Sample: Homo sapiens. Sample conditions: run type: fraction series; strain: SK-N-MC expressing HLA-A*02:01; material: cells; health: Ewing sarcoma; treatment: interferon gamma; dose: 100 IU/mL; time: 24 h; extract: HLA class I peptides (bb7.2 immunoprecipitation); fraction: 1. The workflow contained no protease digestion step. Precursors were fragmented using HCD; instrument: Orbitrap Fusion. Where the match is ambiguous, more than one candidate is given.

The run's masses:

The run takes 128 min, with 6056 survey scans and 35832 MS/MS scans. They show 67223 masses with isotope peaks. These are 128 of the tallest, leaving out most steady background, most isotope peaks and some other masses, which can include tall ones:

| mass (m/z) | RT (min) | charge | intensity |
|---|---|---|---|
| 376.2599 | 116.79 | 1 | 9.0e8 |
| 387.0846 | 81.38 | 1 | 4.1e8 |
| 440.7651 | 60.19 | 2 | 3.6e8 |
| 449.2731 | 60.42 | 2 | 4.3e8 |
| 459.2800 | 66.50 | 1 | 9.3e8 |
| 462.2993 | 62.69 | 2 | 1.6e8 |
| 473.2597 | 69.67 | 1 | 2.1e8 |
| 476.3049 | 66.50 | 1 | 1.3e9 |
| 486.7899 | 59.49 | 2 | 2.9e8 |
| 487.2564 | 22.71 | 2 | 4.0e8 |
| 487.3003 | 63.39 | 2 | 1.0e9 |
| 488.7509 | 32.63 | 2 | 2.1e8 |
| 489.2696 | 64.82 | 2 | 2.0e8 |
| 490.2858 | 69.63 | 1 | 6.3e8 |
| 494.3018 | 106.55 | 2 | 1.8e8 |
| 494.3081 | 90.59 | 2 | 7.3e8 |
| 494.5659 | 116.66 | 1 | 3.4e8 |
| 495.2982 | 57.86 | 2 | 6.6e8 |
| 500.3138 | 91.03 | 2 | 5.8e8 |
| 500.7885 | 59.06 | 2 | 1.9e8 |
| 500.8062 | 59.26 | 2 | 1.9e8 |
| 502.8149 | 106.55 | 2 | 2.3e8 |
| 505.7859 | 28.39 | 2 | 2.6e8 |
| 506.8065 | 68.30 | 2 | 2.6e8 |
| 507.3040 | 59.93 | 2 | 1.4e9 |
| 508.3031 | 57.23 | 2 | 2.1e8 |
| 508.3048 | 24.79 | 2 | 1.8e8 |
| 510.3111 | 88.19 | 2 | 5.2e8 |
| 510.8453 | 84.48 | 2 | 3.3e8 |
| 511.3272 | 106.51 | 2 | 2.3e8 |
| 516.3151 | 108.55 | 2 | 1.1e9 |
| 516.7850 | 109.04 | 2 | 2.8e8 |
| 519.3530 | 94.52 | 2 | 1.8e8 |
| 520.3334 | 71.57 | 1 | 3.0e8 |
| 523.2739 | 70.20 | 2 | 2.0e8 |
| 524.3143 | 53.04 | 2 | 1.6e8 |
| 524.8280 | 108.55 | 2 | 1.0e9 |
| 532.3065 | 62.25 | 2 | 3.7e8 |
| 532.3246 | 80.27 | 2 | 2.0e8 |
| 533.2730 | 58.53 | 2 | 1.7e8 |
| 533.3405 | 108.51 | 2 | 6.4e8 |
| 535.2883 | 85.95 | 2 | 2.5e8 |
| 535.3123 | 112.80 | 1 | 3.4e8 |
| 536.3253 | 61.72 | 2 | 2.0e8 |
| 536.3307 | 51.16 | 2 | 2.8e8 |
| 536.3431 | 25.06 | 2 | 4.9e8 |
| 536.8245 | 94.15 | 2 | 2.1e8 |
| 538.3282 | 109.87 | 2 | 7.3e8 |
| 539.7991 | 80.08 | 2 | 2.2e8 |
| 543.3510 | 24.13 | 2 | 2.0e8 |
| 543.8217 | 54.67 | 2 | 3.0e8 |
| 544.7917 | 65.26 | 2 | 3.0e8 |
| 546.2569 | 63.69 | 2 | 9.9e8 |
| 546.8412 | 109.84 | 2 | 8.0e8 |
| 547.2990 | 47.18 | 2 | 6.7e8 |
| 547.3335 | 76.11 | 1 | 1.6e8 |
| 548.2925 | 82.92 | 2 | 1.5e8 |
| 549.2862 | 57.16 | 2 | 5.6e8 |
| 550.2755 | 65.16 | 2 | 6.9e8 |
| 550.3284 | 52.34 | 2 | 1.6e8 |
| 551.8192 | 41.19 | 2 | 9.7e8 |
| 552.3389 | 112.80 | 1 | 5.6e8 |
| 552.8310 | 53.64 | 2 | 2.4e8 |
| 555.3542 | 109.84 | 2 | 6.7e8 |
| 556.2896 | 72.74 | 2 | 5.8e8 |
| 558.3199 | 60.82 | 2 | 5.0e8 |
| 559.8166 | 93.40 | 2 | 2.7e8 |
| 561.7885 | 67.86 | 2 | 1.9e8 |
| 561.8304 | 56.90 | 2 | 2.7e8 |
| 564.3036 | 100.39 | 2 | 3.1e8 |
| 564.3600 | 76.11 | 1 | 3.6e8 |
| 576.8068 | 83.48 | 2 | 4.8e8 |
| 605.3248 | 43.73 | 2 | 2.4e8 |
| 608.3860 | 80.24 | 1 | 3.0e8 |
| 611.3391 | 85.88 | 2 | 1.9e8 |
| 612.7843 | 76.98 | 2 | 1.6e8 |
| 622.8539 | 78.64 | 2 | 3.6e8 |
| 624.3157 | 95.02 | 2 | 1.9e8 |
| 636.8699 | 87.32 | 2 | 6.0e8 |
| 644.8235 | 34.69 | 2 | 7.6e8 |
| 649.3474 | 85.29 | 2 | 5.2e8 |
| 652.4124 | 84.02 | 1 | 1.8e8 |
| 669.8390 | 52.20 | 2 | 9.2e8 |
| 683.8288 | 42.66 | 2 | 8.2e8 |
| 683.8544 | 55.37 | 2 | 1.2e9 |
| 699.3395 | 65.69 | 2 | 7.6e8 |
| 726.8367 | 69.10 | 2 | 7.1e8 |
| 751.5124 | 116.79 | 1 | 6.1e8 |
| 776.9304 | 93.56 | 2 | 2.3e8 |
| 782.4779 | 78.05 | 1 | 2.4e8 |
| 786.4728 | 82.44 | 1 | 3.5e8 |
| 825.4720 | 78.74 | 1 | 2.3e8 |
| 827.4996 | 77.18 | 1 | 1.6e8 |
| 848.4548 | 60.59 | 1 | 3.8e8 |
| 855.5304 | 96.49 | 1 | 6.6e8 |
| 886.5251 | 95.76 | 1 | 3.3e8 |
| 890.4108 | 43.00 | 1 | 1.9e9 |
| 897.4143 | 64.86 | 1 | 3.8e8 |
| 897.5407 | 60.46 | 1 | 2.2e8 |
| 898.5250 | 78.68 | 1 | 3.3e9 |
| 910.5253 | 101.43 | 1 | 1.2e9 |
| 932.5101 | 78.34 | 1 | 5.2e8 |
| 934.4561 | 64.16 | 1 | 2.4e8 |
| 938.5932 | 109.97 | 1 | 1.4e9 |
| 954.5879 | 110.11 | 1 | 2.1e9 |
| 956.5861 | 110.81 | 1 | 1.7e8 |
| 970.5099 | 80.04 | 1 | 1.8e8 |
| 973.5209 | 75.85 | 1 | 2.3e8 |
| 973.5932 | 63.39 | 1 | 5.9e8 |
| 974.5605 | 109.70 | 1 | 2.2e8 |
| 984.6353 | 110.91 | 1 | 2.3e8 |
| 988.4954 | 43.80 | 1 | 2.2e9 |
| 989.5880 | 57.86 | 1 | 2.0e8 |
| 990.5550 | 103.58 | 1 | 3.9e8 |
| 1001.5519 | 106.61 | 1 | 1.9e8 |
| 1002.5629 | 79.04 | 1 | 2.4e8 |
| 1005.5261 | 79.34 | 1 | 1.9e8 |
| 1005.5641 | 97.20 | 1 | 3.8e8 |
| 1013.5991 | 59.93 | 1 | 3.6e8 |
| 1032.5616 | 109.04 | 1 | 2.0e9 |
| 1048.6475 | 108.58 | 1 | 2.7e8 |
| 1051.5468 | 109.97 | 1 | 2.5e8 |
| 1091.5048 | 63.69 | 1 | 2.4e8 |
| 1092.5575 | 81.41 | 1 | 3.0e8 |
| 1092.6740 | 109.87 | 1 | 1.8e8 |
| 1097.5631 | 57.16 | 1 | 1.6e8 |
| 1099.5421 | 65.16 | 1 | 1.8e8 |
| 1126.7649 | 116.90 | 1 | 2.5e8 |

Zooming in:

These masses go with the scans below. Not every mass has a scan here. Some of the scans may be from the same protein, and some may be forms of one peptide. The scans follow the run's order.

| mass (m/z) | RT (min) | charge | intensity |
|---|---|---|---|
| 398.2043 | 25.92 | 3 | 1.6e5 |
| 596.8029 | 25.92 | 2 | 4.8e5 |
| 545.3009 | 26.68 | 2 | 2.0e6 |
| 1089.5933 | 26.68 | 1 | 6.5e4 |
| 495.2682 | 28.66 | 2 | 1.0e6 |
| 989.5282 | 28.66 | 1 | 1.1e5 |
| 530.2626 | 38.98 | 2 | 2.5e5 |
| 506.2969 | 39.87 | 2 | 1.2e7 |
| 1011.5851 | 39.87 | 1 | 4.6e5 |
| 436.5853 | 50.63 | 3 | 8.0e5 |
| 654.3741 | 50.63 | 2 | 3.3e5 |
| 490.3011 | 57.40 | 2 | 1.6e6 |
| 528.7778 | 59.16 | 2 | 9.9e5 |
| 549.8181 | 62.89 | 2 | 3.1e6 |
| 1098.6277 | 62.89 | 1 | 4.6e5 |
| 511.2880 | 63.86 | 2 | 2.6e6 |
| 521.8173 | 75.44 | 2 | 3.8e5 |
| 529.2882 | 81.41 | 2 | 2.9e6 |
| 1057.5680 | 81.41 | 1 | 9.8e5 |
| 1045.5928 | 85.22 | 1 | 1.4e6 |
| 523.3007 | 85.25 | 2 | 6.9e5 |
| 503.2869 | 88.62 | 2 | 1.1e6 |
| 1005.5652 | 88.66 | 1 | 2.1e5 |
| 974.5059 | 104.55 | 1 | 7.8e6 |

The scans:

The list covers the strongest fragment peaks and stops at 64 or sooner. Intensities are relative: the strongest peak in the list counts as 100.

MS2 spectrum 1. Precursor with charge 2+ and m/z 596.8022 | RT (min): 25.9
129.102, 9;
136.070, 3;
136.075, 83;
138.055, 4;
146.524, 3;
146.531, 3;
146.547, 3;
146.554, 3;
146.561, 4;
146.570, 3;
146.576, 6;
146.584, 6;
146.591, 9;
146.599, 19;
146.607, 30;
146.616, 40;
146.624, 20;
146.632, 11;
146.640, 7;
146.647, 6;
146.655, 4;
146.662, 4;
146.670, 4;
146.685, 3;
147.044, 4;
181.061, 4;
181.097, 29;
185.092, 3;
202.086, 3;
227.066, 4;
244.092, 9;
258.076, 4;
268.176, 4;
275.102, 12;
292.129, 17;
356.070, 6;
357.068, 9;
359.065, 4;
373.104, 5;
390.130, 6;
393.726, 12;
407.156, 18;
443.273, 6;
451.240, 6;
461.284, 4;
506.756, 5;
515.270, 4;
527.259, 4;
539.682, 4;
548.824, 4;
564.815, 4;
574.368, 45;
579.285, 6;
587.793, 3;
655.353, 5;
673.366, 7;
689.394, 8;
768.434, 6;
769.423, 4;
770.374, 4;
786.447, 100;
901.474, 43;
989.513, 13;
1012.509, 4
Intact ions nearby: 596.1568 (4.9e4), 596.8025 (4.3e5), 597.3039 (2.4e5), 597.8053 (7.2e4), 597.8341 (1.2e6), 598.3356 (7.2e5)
Proposed sequence: YQDPDGTRKL
Certainty: confident, 99%
Source protein: CCR4-NOT transcription complex subunit 6-like (CNOT6L, Q96LI5)
Fragment annotation: 136.075 [imm(Y)] | 244.092 [int. QD] | 275.102 [b2-17] | 292.129 [b2] | 390.130 [b3-17] | 393.726 [y7^2] | 407.156 [b3] | 443.273 [int. GTRK] | 451.240 [y8^2] | 506.756 [y9-17^2] | 515.270 [y9^2] | 527.259 [int. PDGTR] | 574.368 [y5] | 587.793 [precursor-18^2] | 655.353 [int. PDGTRK] | 689.394 [y6] | 768.434 [y7-18] | 769.423 [y7-17] | 786.447 [y7] | 901.474 [y8] | 1012.509 [y9-17]

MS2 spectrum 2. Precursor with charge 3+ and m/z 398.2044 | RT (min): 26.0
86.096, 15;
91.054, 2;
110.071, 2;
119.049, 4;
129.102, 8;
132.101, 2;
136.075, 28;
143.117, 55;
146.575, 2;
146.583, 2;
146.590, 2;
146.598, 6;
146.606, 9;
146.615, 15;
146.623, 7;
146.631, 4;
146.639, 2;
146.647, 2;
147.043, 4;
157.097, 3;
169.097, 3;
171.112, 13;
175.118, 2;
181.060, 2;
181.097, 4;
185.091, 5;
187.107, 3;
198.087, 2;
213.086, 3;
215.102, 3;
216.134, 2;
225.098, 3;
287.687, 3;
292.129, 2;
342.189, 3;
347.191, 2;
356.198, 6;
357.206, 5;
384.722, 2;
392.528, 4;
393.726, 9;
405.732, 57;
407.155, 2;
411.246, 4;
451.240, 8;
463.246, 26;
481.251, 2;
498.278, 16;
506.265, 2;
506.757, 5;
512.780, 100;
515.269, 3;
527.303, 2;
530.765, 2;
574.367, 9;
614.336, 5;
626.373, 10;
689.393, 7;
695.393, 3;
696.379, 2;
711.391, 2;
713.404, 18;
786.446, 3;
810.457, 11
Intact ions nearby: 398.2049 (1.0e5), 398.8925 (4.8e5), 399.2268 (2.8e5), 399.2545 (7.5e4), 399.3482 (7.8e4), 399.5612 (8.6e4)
Same neutral mass as scan 1, at another charge and at about the same time. Shared peaks include that scan's b2, b3, y5, y6, y7, y7^2, y8^2 and y9^2.
Proposed sequence: YQDPDGTRKL
Certainty: confident, 99%
Source protein: CCR4-NOT transcription complex subunit 6-like (CNOT6L, Q96LI5)
Fragment annotation: 86.096 [imm(L/I)] | 132.101 [y1] | 136.075 [imm(Y)] | 287.687 [y5^2] | 292.129 [b2] | 384.722 [y7-18^2] | 392.528 [precursor-17^3] | 393.726 [y7^2] | 407.155 [b3] | 451.240 [y8^2] | 506.265 [y9-18^2] | 506.757 [y9-17^2] | 515.269 [y9^2] | 574.367 [y5] | 689.393 [y6] | 786.446 [y7]
Probable second peptide in the scan: GIVDPSKSHRV/3 at m/z 398.89, with 171.112 [b2] | 411.246 [y3] | 498.278 [y4] | 626.373 [y5] | 713.404 [y6] | 810.457 [y7]

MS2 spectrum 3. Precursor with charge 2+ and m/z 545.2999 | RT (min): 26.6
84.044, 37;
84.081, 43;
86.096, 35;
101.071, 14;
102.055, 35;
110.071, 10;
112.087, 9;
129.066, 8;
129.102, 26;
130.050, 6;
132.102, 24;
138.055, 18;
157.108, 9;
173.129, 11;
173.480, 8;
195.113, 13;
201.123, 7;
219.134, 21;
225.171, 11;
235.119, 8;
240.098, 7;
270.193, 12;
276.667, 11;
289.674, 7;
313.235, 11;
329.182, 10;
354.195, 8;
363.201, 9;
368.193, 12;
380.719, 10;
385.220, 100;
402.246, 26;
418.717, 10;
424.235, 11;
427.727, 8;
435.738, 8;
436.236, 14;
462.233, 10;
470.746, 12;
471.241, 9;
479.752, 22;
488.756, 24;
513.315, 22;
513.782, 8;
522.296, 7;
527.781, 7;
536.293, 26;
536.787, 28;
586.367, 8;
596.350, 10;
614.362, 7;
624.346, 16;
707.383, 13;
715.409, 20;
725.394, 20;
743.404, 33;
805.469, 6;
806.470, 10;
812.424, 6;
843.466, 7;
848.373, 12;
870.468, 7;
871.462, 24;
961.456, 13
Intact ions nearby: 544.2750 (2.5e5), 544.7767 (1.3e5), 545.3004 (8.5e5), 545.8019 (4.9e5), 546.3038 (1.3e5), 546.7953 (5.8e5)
Proposed sequence: RLDKTEQSL
Certainty: confident, 99%
Source protein: Leucine zipper protein 1 (LUZP1, Q86V48)
Fragment annotation: 84.044 [imm(E-18)] | 84.081 [imm(K-17)] | 86.096 [imm(L/I)] | 101.071 [imm(Q)] | 102.055 [imm(E)] | 112.087 [imm(R-17)] | 132.102 [y1] | 201.123 [y2-18] | 219.134 [y2] | 270.193 [b2] | 329.182 [y3-18] | 363.201 [b6-18^2] | 368.193 [b3-17] | 385.220 [b3] | 427.727 [b7-17^2] | 436.236 [b7^2] | 470.746 [b8-18^2] | 471.241 [b8-17^2] | 479.752 [b8^2] | 513.315 [b4] | 536.293 [precursor-18^2] | 536.787 [precursor-17^2] | 586.367 [a5] | 596.350 [b5-18] | 614.362 [b5] | 715.409 [a6] | 725.394 [b6-18] | 743.404 [b6] | 843.466 [a7] | 871.462 [b7]

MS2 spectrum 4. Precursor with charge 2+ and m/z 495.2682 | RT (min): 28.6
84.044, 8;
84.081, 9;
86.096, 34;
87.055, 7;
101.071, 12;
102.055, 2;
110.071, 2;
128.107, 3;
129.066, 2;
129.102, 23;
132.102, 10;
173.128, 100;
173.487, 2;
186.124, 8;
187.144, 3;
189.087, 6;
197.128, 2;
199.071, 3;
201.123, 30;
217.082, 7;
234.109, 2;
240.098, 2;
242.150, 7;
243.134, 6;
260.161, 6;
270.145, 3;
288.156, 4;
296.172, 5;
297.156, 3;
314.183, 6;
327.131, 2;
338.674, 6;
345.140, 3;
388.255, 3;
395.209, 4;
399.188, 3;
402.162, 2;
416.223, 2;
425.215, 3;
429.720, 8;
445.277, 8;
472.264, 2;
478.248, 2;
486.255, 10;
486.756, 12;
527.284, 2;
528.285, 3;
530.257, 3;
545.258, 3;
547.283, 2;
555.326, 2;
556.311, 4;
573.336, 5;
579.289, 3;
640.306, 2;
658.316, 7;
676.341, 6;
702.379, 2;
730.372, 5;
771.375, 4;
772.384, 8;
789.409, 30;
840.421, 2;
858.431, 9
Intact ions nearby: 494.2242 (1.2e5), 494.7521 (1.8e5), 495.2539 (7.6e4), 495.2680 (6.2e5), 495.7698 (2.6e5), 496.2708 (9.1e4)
Proposed sequence: SLSEQGKQL
Certainty: confident, 99%
Source protein: Beta-citrylglutamate synthase B (RIMKLB, Q9ULI2)
Fragment annotation: 84.044 [imm(E-18)] | 84.081 [imm(K-17)] | 86.096 [imm(L/I)] | 101.071 [imm(Q)] | 102.055 [imm(E)] | 132.102 [y1] | 173.128 [a2] | 186.124 [int. GK] | 189.087 [int. SE-28] | 199.071 [int. SE-18] | 201.123 [b2] | 217.082 [int. SE] | 242.150 [y2-18] | 243.134 [y2-17] | 260.161 [y2] | 270.145 [b3-18] | 288.156 [b3] | 314.183 [int. QGK] | 327.131 [int. SEQ-18] | 345.140 [int. SEQ] | 388.255 [y3] | 395.209 [y7^2] | 399.188 [b4-18] | 402.162 [int. SEQG] | 429.720 [b8^2] | 445.277 [y4] | 486.756 [precursor-17^2] | 545.258 [b5] | 556.311 [y5-17] | 573.336 [y5] | 702.379 [y6] | 730.372 [b7] | 772.384 [y7-17] | 789.409 [y7] | 840.421 [b8-18] | 858.431 [b8]

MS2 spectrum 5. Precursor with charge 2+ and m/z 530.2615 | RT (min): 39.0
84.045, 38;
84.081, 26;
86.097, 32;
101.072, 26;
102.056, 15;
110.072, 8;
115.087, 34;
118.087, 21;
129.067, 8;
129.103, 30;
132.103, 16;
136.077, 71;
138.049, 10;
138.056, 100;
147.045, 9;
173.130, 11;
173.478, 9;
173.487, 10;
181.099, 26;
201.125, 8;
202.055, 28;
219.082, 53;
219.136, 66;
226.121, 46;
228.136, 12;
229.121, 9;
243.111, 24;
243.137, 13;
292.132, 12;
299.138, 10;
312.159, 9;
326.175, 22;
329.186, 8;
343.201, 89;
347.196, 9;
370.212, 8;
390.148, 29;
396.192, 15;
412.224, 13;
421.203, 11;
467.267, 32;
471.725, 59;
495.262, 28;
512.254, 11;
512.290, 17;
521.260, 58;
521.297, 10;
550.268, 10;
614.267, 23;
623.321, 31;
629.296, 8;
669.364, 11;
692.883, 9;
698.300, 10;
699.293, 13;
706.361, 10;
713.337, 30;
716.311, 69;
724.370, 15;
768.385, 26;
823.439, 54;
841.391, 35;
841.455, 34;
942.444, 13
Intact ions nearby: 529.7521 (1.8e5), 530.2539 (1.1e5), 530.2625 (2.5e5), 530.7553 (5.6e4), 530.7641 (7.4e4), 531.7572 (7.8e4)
Proposed sequence: AM[Oxidation]PPSGGVQTV
Certainty: confident, 99%
Source protein: AT-rich interactive domain-containing protein 2 (ARID2, Q68CP9)
Fragment annotation: 84.045 [imm(Q-17)] | 101.072 [imm(Q)] | 118.087 [y1] | 201.125 [y2-18] | 219.082 [b2] | 219.136 [y2] | 299.138 [int. PSGG] | 329.186 [y3-18] | 347.196 [y3] | 396.192 [int. PPSGG] | 495.262 [int. PPSGGV] | 521.260 [precursor-18^2] | 550.268 [b7-64] | 614.267 [b7] | 713.337 [b8] | 823.439 [y9-18] | 841.391 [b9] | 841.455 [y9] | 942.444 [b10]
Probable second peptide in the scan: NQM[Oxidation]PTQPQV/2 at m/z 529.75, with 243.111 [b2] | 343.201 [y3] | 390.148 [b3] | 669.364 [y6] | 716.311 [b6]

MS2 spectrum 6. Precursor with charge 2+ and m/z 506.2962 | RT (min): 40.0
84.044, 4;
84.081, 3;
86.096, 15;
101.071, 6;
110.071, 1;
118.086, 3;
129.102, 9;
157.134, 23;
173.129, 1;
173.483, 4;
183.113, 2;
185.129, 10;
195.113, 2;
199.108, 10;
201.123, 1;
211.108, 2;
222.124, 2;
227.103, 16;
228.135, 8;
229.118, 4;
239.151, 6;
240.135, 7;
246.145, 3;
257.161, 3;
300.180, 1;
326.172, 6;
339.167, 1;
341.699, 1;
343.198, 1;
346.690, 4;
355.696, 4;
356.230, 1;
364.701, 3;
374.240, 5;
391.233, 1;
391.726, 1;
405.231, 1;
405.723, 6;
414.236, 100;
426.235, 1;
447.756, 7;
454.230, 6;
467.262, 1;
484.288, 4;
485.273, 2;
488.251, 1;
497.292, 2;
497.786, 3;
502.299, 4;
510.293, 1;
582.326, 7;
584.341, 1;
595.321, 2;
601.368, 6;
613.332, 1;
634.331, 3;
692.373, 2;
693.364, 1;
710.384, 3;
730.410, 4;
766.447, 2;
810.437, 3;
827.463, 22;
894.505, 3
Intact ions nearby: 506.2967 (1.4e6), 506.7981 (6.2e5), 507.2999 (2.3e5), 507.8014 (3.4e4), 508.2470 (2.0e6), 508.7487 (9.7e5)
Proposed sequence: LAPEVEVRV
Certainty: confident, 99%
Source protein: GTP-binding protein 8 (GTPBP8, Q8N3Z3)
Fragment annotation: 84.044 [imm(E-18)] | 86.096 [imm(L/I)] | 118.086 [y1] | 157.134 [a2] | 185.129 [b2] | 199.108 [int. PE-28] | 201.123 [int. EV-28] | 211.108 [int. EV-18] | 227.103 [int. PE] | 229.118 [int. EV] | 257.161 [y2-17] | 326.172 [int. PEV] | 356.230 [y3-17] | 405.231 [y7-18^2] | 405.723 [y7-17^2] | 414.236 [y7^2] | 447.756 [b8^2] | 484.288 [y4-18] | 485.273 [y4-17] | 497.292 [precursor-18^2] | 497.786 [precursor-17^2] | 502.299 [y4] | 510.293 [b5] | 584.341 [y5-17] | 601.368 [y5] | 710.384 [int. PEVEVR] | 730.410 [y6] | 810.437 [y7-17] | 827.463 [y7] | 894.505 [b8]

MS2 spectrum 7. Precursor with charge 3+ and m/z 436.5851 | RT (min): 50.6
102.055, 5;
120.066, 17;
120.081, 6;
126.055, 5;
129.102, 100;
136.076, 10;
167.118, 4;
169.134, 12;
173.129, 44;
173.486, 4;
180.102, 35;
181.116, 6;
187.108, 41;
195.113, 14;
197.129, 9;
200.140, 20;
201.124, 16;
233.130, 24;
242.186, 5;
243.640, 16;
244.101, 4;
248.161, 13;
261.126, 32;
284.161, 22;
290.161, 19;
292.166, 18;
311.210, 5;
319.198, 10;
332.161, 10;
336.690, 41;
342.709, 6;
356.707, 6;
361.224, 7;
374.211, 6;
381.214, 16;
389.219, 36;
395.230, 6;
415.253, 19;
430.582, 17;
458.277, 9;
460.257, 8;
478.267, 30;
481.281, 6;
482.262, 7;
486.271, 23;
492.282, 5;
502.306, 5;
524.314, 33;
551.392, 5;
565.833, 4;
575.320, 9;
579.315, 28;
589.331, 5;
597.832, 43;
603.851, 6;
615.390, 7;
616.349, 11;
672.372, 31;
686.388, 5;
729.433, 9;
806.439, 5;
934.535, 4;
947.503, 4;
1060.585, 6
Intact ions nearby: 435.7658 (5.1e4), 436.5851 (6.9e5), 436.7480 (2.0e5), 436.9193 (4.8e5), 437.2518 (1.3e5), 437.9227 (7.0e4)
Proposed sequence: IM[Oxidation]LKLNPYAKT
Certainty: confident, 99%
Source protein: Large ribosomal subunit protein uL4 (RPL4, P36578)
Fragment annotation: 102.055 [y1-18] | 120.066 [y1] | 136.076 [imm(Y)] | 197.129 [b2-64] | 233.130 [a2] | 248.161 [y2] | 261.126 [b2] | 290.161 [y5^2] | 319.198 [y3] | 332.161 [int. PYA] | 356.707 [b6-17^2] | 374.211 [b3] | 389.219 [int. M[Oxidation]LK] | 415.253 [precursor-64^3] | 430.582 [precursor-18^3] | 460.257 [int. PYAK] | 482.262 [y4] | 486.271 [b8-18^2] | 502.306 [b4] | 524.314 [y9^2] | 551.392 [b5-64] | 565.833 [y10-64^2] | 579.315 [y5] | 597.832 [y10^2] | 615.390 [b5] | 729.433 [b6] | 806.439 [y7] | 934.535 [y8] | 1060.585 [b9]

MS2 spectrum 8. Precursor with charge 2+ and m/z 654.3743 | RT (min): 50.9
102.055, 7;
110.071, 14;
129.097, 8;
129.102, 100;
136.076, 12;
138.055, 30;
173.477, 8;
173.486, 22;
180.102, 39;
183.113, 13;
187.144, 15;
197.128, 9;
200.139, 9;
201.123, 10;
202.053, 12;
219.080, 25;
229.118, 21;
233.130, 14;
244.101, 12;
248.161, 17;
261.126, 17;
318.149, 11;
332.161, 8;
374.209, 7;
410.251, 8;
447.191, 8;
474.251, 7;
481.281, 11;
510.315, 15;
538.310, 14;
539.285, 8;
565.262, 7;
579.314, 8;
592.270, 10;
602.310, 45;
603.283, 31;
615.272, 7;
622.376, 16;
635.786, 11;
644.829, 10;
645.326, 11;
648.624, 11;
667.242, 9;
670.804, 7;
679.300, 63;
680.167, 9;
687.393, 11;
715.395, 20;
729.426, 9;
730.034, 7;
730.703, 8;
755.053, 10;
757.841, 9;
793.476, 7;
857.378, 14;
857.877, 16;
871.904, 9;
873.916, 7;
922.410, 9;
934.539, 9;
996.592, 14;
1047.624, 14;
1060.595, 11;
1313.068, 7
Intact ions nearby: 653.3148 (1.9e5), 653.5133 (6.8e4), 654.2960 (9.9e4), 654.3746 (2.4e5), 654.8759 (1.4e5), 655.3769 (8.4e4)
The same neutral mass as scan 7, at another charge and at about the same time. The peaks in common include that scan's b2, b3, b6, b9, y2, y5 and y8.
Proposed sequence: IM[Oxidation]LKLNPYAKT
Certainty: probable, 90%
Source protein: Large ribosomal subunit protein uL4 (RPL4, P36578)
Fragment annotation: 102.055 [y1-18] | 136.076 [imm(Y)] | 197.128 [b2-64] | 233.130 [a2] | 248.161 [y2] | 261.126 [b2] | 374.209 [b3] | 579.314 [y5] | 622.376 [precursor-64^2] | 729.426 [b6] | 934.539 [y8] | 996.592 [b9-64] | 1047.624 [y9] | 1060.595 [b9]

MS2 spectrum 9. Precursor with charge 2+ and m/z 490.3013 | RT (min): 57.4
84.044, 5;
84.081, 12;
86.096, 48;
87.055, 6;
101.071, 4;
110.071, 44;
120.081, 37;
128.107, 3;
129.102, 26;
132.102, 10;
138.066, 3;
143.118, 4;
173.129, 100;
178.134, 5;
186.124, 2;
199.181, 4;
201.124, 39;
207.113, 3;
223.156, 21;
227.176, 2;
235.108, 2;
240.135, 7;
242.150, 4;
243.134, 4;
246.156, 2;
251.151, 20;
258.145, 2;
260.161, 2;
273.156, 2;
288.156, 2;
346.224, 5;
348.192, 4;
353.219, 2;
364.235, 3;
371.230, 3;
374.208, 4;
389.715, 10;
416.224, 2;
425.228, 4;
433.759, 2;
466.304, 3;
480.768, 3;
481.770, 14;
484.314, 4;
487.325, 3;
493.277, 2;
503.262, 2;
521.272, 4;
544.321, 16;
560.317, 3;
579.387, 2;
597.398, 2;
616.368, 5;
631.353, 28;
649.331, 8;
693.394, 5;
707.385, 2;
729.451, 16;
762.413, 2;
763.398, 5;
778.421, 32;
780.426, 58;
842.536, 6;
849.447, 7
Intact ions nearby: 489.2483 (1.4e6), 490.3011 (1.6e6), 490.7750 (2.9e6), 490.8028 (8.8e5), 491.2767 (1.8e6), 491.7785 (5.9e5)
Proposed sequence: HIIEGKGLI
Certainty: possible, 55%
Runners-up: HLIEKLGGL - unlikely, 20%; HLLELNKL - unlikely, 15%
The fragments do not clearly separate these candidates.
Fragment annotation, taking the likeliest candidate: 84.044 [imm(E-18)] | 84.081 [imm(K-17)] | 86.096 [imm(L/I)] | 110.071 [imm(H)] | 132.102 [y1] | 223.156 [a2] | 227.176 [y2-18] | 251.151 [b2] | 346.224 [b3-18] | 364.235 [b3] | 487.325 [y5] | 493.277 [b4] | 616.368 [y6] | 729.451 [y7] | 842.536 [y8]

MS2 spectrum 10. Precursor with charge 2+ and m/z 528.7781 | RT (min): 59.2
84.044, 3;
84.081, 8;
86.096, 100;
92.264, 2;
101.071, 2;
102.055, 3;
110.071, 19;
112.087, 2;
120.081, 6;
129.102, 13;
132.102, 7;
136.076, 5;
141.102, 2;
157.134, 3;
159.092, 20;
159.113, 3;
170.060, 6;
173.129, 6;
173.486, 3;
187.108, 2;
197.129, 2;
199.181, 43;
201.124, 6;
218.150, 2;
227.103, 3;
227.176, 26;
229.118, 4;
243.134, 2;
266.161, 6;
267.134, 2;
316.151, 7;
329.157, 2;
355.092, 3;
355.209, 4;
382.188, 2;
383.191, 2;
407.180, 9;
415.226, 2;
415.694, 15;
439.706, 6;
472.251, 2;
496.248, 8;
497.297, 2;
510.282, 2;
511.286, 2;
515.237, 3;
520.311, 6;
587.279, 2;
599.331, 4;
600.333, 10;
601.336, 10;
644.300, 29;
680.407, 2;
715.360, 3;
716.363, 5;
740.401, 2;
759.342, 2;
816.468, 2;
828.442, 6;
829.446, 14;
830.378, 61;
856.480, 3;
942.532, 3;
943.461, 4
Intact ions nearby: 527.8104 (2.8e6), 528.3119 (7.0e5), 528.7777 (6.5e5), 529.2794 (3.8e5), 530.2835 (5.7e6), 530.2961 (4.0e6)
Proposed sequence: LLWGDRPEA
Certainty: confident, 99%
Source protein: Ribonuclease P protein subunit p21 (RPP21, Q9H633)
Fragment annotation: 84.044 [imm(E-18)] | 86.096 [imm(L/I)] | 102.055 [imm(E)] | 112.087 [imm(R-17)] | 159.092 [imm(W)] | 199.181 [a2] | 227.103 [int. PE] | 227.176 [b2] | 316.151 [y3] | 329.157 [int. GDR] | 407.180 [y7-17^2] | 415.694 [y7^2] | 472.251 [y4] | 515.237 [int. WGDR] | 587.279 [y5] | 644.300 [y6] | 830.378 [y7] | 943.461 [y8]

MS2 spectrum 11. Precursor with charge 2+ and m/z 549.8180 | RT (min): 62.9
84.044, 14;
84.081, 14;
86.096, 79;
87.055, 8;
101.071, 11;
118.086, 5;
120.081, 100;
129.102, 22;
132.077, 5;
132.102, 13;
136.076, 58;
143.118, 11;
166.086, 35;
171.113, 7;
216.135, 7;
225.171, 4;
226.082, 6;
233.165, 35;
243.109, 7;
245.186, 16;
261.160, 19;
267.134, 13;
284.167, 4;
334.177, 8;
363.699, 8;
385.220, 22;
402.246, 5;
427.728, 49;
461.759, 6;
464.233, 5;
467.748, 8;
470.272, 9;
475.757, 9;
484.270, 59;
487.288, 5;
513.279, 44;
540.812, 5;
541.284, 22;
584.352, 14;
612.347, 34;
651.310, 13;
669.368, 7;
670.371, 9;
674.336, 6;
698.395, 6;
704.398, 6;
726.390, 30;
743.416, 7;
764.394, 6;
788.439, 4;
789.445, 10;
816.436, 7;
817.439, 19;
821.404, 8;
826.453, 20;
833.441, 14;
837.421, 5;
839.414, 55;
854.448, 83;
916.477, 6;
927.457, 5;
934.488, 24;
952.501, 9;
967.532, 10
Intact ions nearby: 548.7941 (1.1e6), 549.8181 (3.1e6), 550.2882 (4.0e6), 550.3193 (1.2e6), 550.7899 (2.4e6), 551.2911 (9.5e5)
Proposed sequence: RIDQVNQLL
Certainty: confident, 99%
Source protein: COP9 signalosome complex subunit 2 (COPS2, P61201)
Fragment annotation: 84.044 [imm(Q-17)] | 86.096 [imm(L/I)] | 87.055 [imm(N)] | 101.071 [imm(Q)] | 132.102 [y1] | 245.186 [y2] | 363.699 [b6^2] | 385.220 [b3] | 427.728 [b7^2] | 475.757 [b8-17^2] | 484.270 [b8^2] | 487.288 [y4] | 513.279 [b4] | 540.812 [precursor-18^2] | 584.352 [a5] | 612.347 [b5] | 698.395 [a6] | 726.390 [b6] | 826.453 [a7] | 837.421 [b7-17] | 854.448 [b7] | 967.532 [b8]
Probable second peptide in the scan: FLSKVEETF/2 at m/z 550.29, with 166.086 [y1] | 261.160 [b2] | 267.134 [y2] | 704.398 [b6] | 833.441 [b7] | 839.414 [y7] | 934.488 [b8] | 952.501 [y8]

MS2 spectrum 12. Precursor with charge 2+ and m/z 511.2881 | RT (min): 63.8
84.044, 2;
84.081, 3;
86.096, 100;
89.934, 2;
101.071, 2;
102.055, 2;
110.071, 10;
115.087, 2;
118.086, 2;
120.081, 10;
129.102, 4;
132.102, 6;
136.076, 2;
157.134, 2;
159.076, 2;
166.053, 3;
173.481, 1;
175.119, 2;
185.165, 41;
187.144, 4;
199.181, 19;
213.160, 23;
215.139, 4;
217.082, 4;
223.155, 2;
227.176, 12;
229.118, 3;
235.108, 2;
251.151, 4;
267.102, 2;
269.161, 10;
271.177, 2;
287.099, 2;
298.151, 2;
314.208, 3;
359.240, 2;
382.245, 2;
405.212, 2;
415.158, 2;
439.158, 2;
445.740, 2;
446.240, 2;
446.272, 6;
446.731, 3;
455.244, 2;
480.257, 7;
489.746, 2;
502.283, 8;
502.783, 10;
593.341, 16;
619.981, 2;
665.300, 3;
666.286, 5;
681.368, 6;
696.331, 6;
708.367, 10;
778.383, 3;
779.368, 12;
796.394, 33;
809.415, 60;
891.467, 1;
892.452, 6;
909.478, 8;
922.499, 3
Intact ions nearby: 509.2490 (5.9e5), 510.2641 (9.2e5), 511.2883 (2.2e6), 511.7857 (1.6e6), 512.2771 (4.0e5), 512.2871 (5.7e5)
Proposed sequence: VITDFSARI
Certainty: confident, 99%
Source protein: Vacuolar protein sorting-associated protein 51 homolog (VPS51, Q9UID3)
Fragment annotation: 86.096 [imm(L/I)] | 120.081 [imm(F)] | 132.102 [y1] | 159.076 [int. SA] | 185.165 [a2] | 187.144 [int. IT-28] | 213.160 [b2] | 215.139 [int. IT] | 217.082 [int. TD] | 235.108 [int. FS] | 271.177 [y2-17] | 314.208 [b3] | 359.240 [y3] | 405.212 [y7^2] | 445.740 [b8^2] | 446.272 [y4] | 502.283 [precursor-18^2] | 502.783 [precursor-18^2 13C] | 593.341 [y5] | 708.367 [y6] | 809.415 [y7] | 922.499 [y8]
Probable second peptide in the scan: ILDGNQLHI/2 at m/z 511.79, with 227.176 [b2] | 269.161 [y2] | 382.245 [y3] | 681.368 [y6] | 796.394 [y7] | 891.467 [b8] | 909.478 [y8]

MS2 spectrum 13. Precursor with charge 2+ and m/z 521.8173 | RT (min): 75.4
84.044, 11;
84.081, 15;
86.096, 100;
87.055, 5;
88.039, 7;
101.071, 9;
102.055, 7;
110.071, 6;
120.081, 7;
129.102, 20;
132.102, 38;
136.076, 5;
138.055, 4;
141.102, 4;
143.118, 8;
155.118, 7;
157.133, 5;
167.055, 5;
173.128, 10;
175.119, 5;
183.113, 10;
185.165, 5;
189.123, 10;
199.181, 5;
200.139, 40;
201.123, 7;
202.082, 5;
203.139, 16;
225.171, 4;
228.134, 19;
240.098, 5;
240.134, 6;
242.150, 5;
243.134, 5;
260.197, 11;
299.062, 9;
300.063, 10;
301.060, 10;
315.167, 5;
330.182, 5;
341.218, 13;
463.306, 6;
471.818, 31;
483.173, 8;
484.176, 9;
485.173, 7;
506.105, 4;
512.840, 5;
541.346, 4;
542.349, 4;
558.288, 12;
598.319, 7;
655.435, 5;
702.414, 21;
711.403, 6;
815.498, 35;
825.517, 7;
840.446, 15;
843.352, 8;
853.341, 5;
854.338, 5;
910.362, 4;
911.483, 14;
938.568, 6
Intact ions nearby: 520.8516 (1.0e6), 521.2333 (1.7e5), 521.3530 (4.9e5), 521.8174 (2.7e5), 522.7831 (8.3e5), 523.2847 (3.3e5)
Proposed sequence: NLLSNIQKL
Certainty: probable, 95%
Source protein: Vacuolar protein sorting-associated protein 51 homolog (VPS51, Q9UID3)
Fragment annotation: 84.044 [imm(Q-17)] | 84.081 [imm(K-17)] | 86.096 [imm(L/I)] | 87.055 [a1] | 101.071 [imm(Q)] | 132.102 [y1] | 200.139 [a2] | 228.134 [b2] | 260.197 [y2] | 315.167 [int. LSN] | 341.218 [b3] | 702.414 [y6] | 815.498 [y7]

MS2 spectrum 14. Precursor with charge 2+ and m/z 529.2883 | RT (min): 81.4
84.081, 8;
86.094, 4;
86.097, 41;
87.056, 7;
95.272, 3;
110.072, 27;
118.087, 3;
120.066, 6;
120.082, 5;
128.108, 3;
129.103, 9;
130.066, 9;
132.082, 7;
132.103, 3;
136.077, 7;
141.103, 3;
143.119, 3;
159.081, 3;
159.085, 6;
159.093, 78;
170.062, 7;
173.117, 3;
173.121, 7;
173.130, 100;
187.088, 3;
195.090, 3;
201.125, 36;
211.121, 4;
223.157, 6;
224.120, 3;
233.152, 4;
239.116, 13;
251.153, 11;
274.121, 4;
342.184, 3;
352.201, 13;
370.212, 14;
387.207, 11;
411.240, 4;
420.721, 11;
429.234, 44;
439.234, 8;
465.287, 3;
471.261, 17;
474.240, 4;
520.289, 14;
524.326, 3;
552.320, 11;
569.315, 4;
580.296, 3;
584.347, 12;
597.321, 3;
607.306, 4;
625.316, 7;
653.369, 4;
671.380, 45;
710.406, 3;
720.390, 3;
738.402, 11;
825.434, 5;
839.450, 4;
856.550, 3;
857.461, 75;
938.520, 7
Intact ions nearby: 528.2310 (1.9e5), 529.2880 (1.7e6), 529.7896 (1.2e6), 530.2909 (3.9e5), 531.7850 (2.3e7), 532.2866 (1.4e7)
Proposed sequence: SLWSLTHLT
Certainty: confident, 99%
Source protein: CCR4-NOT transcription complex subunit 6-like (CNOT6L, Q96LI5) (or a close relative)
Fragment annotation: 86.097 [imm(L/I)] | 110.072 [imm(H)] | 120.066 [y1] | 159.093 [imm(W)] | 173.130 [a2] | 201.125 [b2] | 211.121 [int. TH-28] | 223.157 [int. HL-28] | 233.152 [y2] | 239.116 [int. TH] | 251.153 [int. HL] | 274.121 [int. WS] | 352.201 [y3-18] | 370.212 [y3] | 387.207 [b3] | 429.234 [y7^2] | 439.234 [int. SLTH] | 465.287 [int. LTHL] | 471.261 [y4] | 474.240 [b4] | 520.289 [precursor-18^2] | 569.315 [b5-18] | 584.347 [y5] | 653.369 [y6-18] | 671.380 [y6] | 825.434 [b7] | 839.450 [y7-18] | 857.461 [y7] | 938.520 [b8]

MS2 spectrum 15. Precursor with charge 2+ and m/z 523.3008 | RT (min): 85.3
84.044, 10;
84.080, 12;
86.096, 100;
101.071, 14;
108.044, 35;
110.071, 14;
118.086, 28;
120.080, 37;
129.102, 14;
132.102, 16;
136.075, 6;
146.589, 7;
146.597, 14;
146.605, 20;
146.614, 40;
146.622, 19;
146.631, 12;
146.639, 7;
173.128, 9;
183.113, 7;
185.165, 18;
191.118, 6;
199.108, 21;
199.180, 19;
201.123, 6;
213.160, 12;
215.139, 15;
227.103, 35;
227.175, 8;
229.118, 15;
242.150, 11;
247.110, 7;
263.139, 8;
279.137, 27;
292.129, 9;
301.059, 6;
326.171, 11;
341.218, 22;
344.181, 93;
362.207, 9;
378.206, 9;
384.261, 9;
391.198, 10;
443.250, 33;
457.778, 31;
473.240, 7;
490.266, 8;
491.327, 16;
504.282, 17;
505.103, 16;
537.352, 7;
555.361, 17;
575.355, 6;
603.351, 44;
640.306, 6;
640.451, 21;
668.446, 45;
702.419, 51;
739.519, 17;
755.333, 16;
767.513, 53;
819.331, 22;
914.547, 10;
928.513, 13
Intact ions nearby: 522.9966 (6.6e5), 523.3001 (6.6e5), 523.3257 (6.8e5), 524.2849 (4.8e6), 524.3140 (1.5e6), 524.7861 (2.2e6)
Proposed sequence: VLQYVVPEV
Certainty: confident, 99%
Source protein: Eukaryotic translation initiation factor 3 subunit A (EIF3A, Q14152)
Fragment annotation: 84.044 [imm(E-18)] | 86.096 [imm(L/I)] | 101.071 [imm(Q)] | 118.086 [y1] | 136.075 [imm(Y)] | 185.165 [a2] | 213.160 [b2] | 229.118 [y2-18] | 326.171 [y3-18] | 341.218 [b3] | 344.181 [y3] | 362.207 [int. YVV] | 391.198 [int. QYV] | 443.250 [y4] | 490.266 [int. QYVV] | 504.282 [b4] | 575.355 [a5] | 603.351 [b5] | 702.419 [b6] | 928.513 [b8]

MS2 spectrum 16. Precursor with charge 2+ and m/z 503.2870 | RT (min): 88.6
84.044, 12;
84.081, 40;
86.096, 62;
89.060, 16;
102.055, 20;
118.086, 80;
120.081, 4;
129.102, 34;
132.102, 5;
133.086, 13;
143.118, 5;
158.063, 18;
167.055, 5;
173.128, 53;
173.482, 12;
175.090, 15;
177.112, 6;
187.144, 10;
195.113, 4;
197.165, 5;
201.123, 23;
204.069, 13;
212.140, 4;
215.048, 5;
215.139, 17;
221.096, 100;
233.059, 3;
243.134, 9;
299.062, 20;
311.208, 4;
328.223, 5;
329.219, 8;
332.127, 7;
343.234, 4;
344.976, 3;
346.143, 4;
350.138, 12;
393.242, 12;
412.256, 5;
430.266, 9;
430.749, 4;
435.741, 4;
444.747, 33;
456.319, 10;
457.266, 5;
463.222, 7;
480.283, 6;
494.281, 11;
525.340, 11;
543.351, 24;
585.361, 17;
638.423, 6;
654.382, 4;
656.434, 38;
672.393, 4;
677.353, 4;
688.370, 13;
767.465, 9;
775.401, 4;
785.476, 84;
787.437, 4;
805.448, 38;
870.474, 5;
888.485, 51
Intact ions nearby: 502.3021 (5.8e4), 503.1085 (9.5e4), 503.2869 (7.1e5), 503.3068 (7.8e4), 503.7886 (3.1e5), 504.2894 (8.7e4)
Proposed sequence: SLKTLLECV
Certainty: confident, 99%
Source protein: Vacuolar protein sorting-associated protein 51 homolog (VPS51, Q9UID3)
Fragment annotation: 84.044 [imm(E-18)] | 84.081 [imm(K-17)] | 86.096 [imm(L/I)] | 102.055 [imm(E)] | 118.086 [y1] | 173.128 [a2] | 187.144 [int. TL-28] | 201.123 [b2] | 215.048 [int. EC-18] | 215.139 [int. TL] | 221.096 [y2] | 233.059 [int. EC] | 243.134 [int. LE] | 311.208 [b3-18] | 328.223 [int. TLL] | 329.219 [b3] | 332.127 [y3-18] | 343.234 [int. LKT] | 346.143 [int. LEC] | 350.138 [y3] | 393.242 [b7^2] | 412.256 [b4-18] | 430.266 [b4] | 435.741 [b8-18^2] | 444.747 [b8^2] | 456.319 [int. LKTL] | 457.266 [int. TLLE] | 463.222 [y4] | 494.281 [precursor-18^2] | 525.340 [b5-18] | 543.351 [b5] | 638.423 [b6-18] | 656.434 [b6] | 677.353 [y6] | 767.465 [b7-18] | 785.476 [b7] | 787.437 [y7-18] | 805.448 [y7] | 870.474 [b8-18] | 888.485 [b8]

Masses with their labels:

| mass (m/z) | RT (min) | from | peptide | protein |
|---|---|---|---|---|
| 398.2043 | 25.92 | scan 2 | YQDPDGTRKL | CNOT6L |
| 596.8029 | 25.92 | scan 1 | YQDPDGTRKL | CNOT6L |
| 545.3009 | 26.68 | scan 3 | RLDKTEQSL | LUZP1 |
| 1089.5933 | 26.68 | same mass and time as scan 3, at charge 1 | RLDKTEQSL | LUZP1 |
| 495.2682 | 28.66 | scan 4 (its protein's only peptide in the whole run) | SLSEQGKQL | RIMKLB (rests on one peptide) |
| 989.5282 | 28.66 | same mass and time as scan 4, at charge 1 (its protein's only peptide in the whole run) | SLSEQGKQL | RIMKLB (rests on one peptide) |
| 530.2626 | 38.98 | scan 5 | AM[Oxidation]PPSGGVQTV | ARID2 |
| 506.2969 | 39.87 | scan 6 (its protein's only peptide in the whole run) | LAPEVEVRV | GTPBP8 (rests on one peptide) |
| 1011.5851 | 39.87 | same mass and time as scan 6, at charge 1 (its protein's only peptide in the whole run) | LAPEVEVRV | GTPBP8 (rests on one peptide) |
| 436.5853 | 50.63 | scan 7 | IM[Oxidation]LKLNPYAKT | RPL4 |
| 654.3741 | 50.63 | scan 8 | IM[Oxidation]LKLNPYAKT | RPL4 |
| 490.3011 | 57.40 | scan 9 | HIIEGKGLI (uncertain) | - |
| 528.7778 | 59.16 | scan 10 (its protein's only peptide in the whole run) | LLWGDRPEA | RPP21 (rests on one peptide) |
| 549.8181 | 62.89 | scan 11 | RIDQVNQLL | COPS2 |
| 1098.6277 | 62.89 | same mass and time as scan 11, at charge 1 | RIDQVNQLL | COPS2 |
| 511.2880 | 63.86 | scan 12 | VITDFSARI | VPS51 |
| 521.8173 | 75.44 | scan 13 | NLLSNIQKL | VPS51 |
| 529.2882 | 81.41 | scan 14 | SLWSLTHLT | CNOT6L (or a close relative) |
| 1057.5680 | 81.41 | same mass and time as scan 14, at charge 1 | SLWSLTHLT | CNOT6L (or a close relative) |
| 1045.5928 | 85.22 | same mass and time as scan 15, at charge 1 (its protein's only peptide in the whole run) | VLQYVVPEV | EIF3A (rests on one peptide) |
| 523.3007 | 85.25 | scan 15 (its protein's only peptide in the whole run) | VLQYVVPEV | EIF3A (rests on one peptide) |
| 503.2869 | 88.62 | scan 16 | SLKTLLECV | VPS51 |
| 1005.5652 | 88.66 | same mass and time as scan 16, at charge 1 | SLKTLLECV | VPS51 |
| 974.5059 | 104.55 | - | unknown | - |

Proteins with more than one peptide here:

- Scans 1, 2 and 14: 2 peptides of CCR4-NOT transcription complex subunit 6-like (CNOT6L, Q96LI5). These scans cover residues 51-59 and 145-154 of its 555 residues. 1 of the peptides could also come from a close relative.
- Scans 12, 13 and 16: 3 peptides of Vacuolar protein sorting-associated protein 51 homolog (VPS51, Q9UID3). These scans cover residues 145-153, 673-681 and 707-715 of its 782 residues.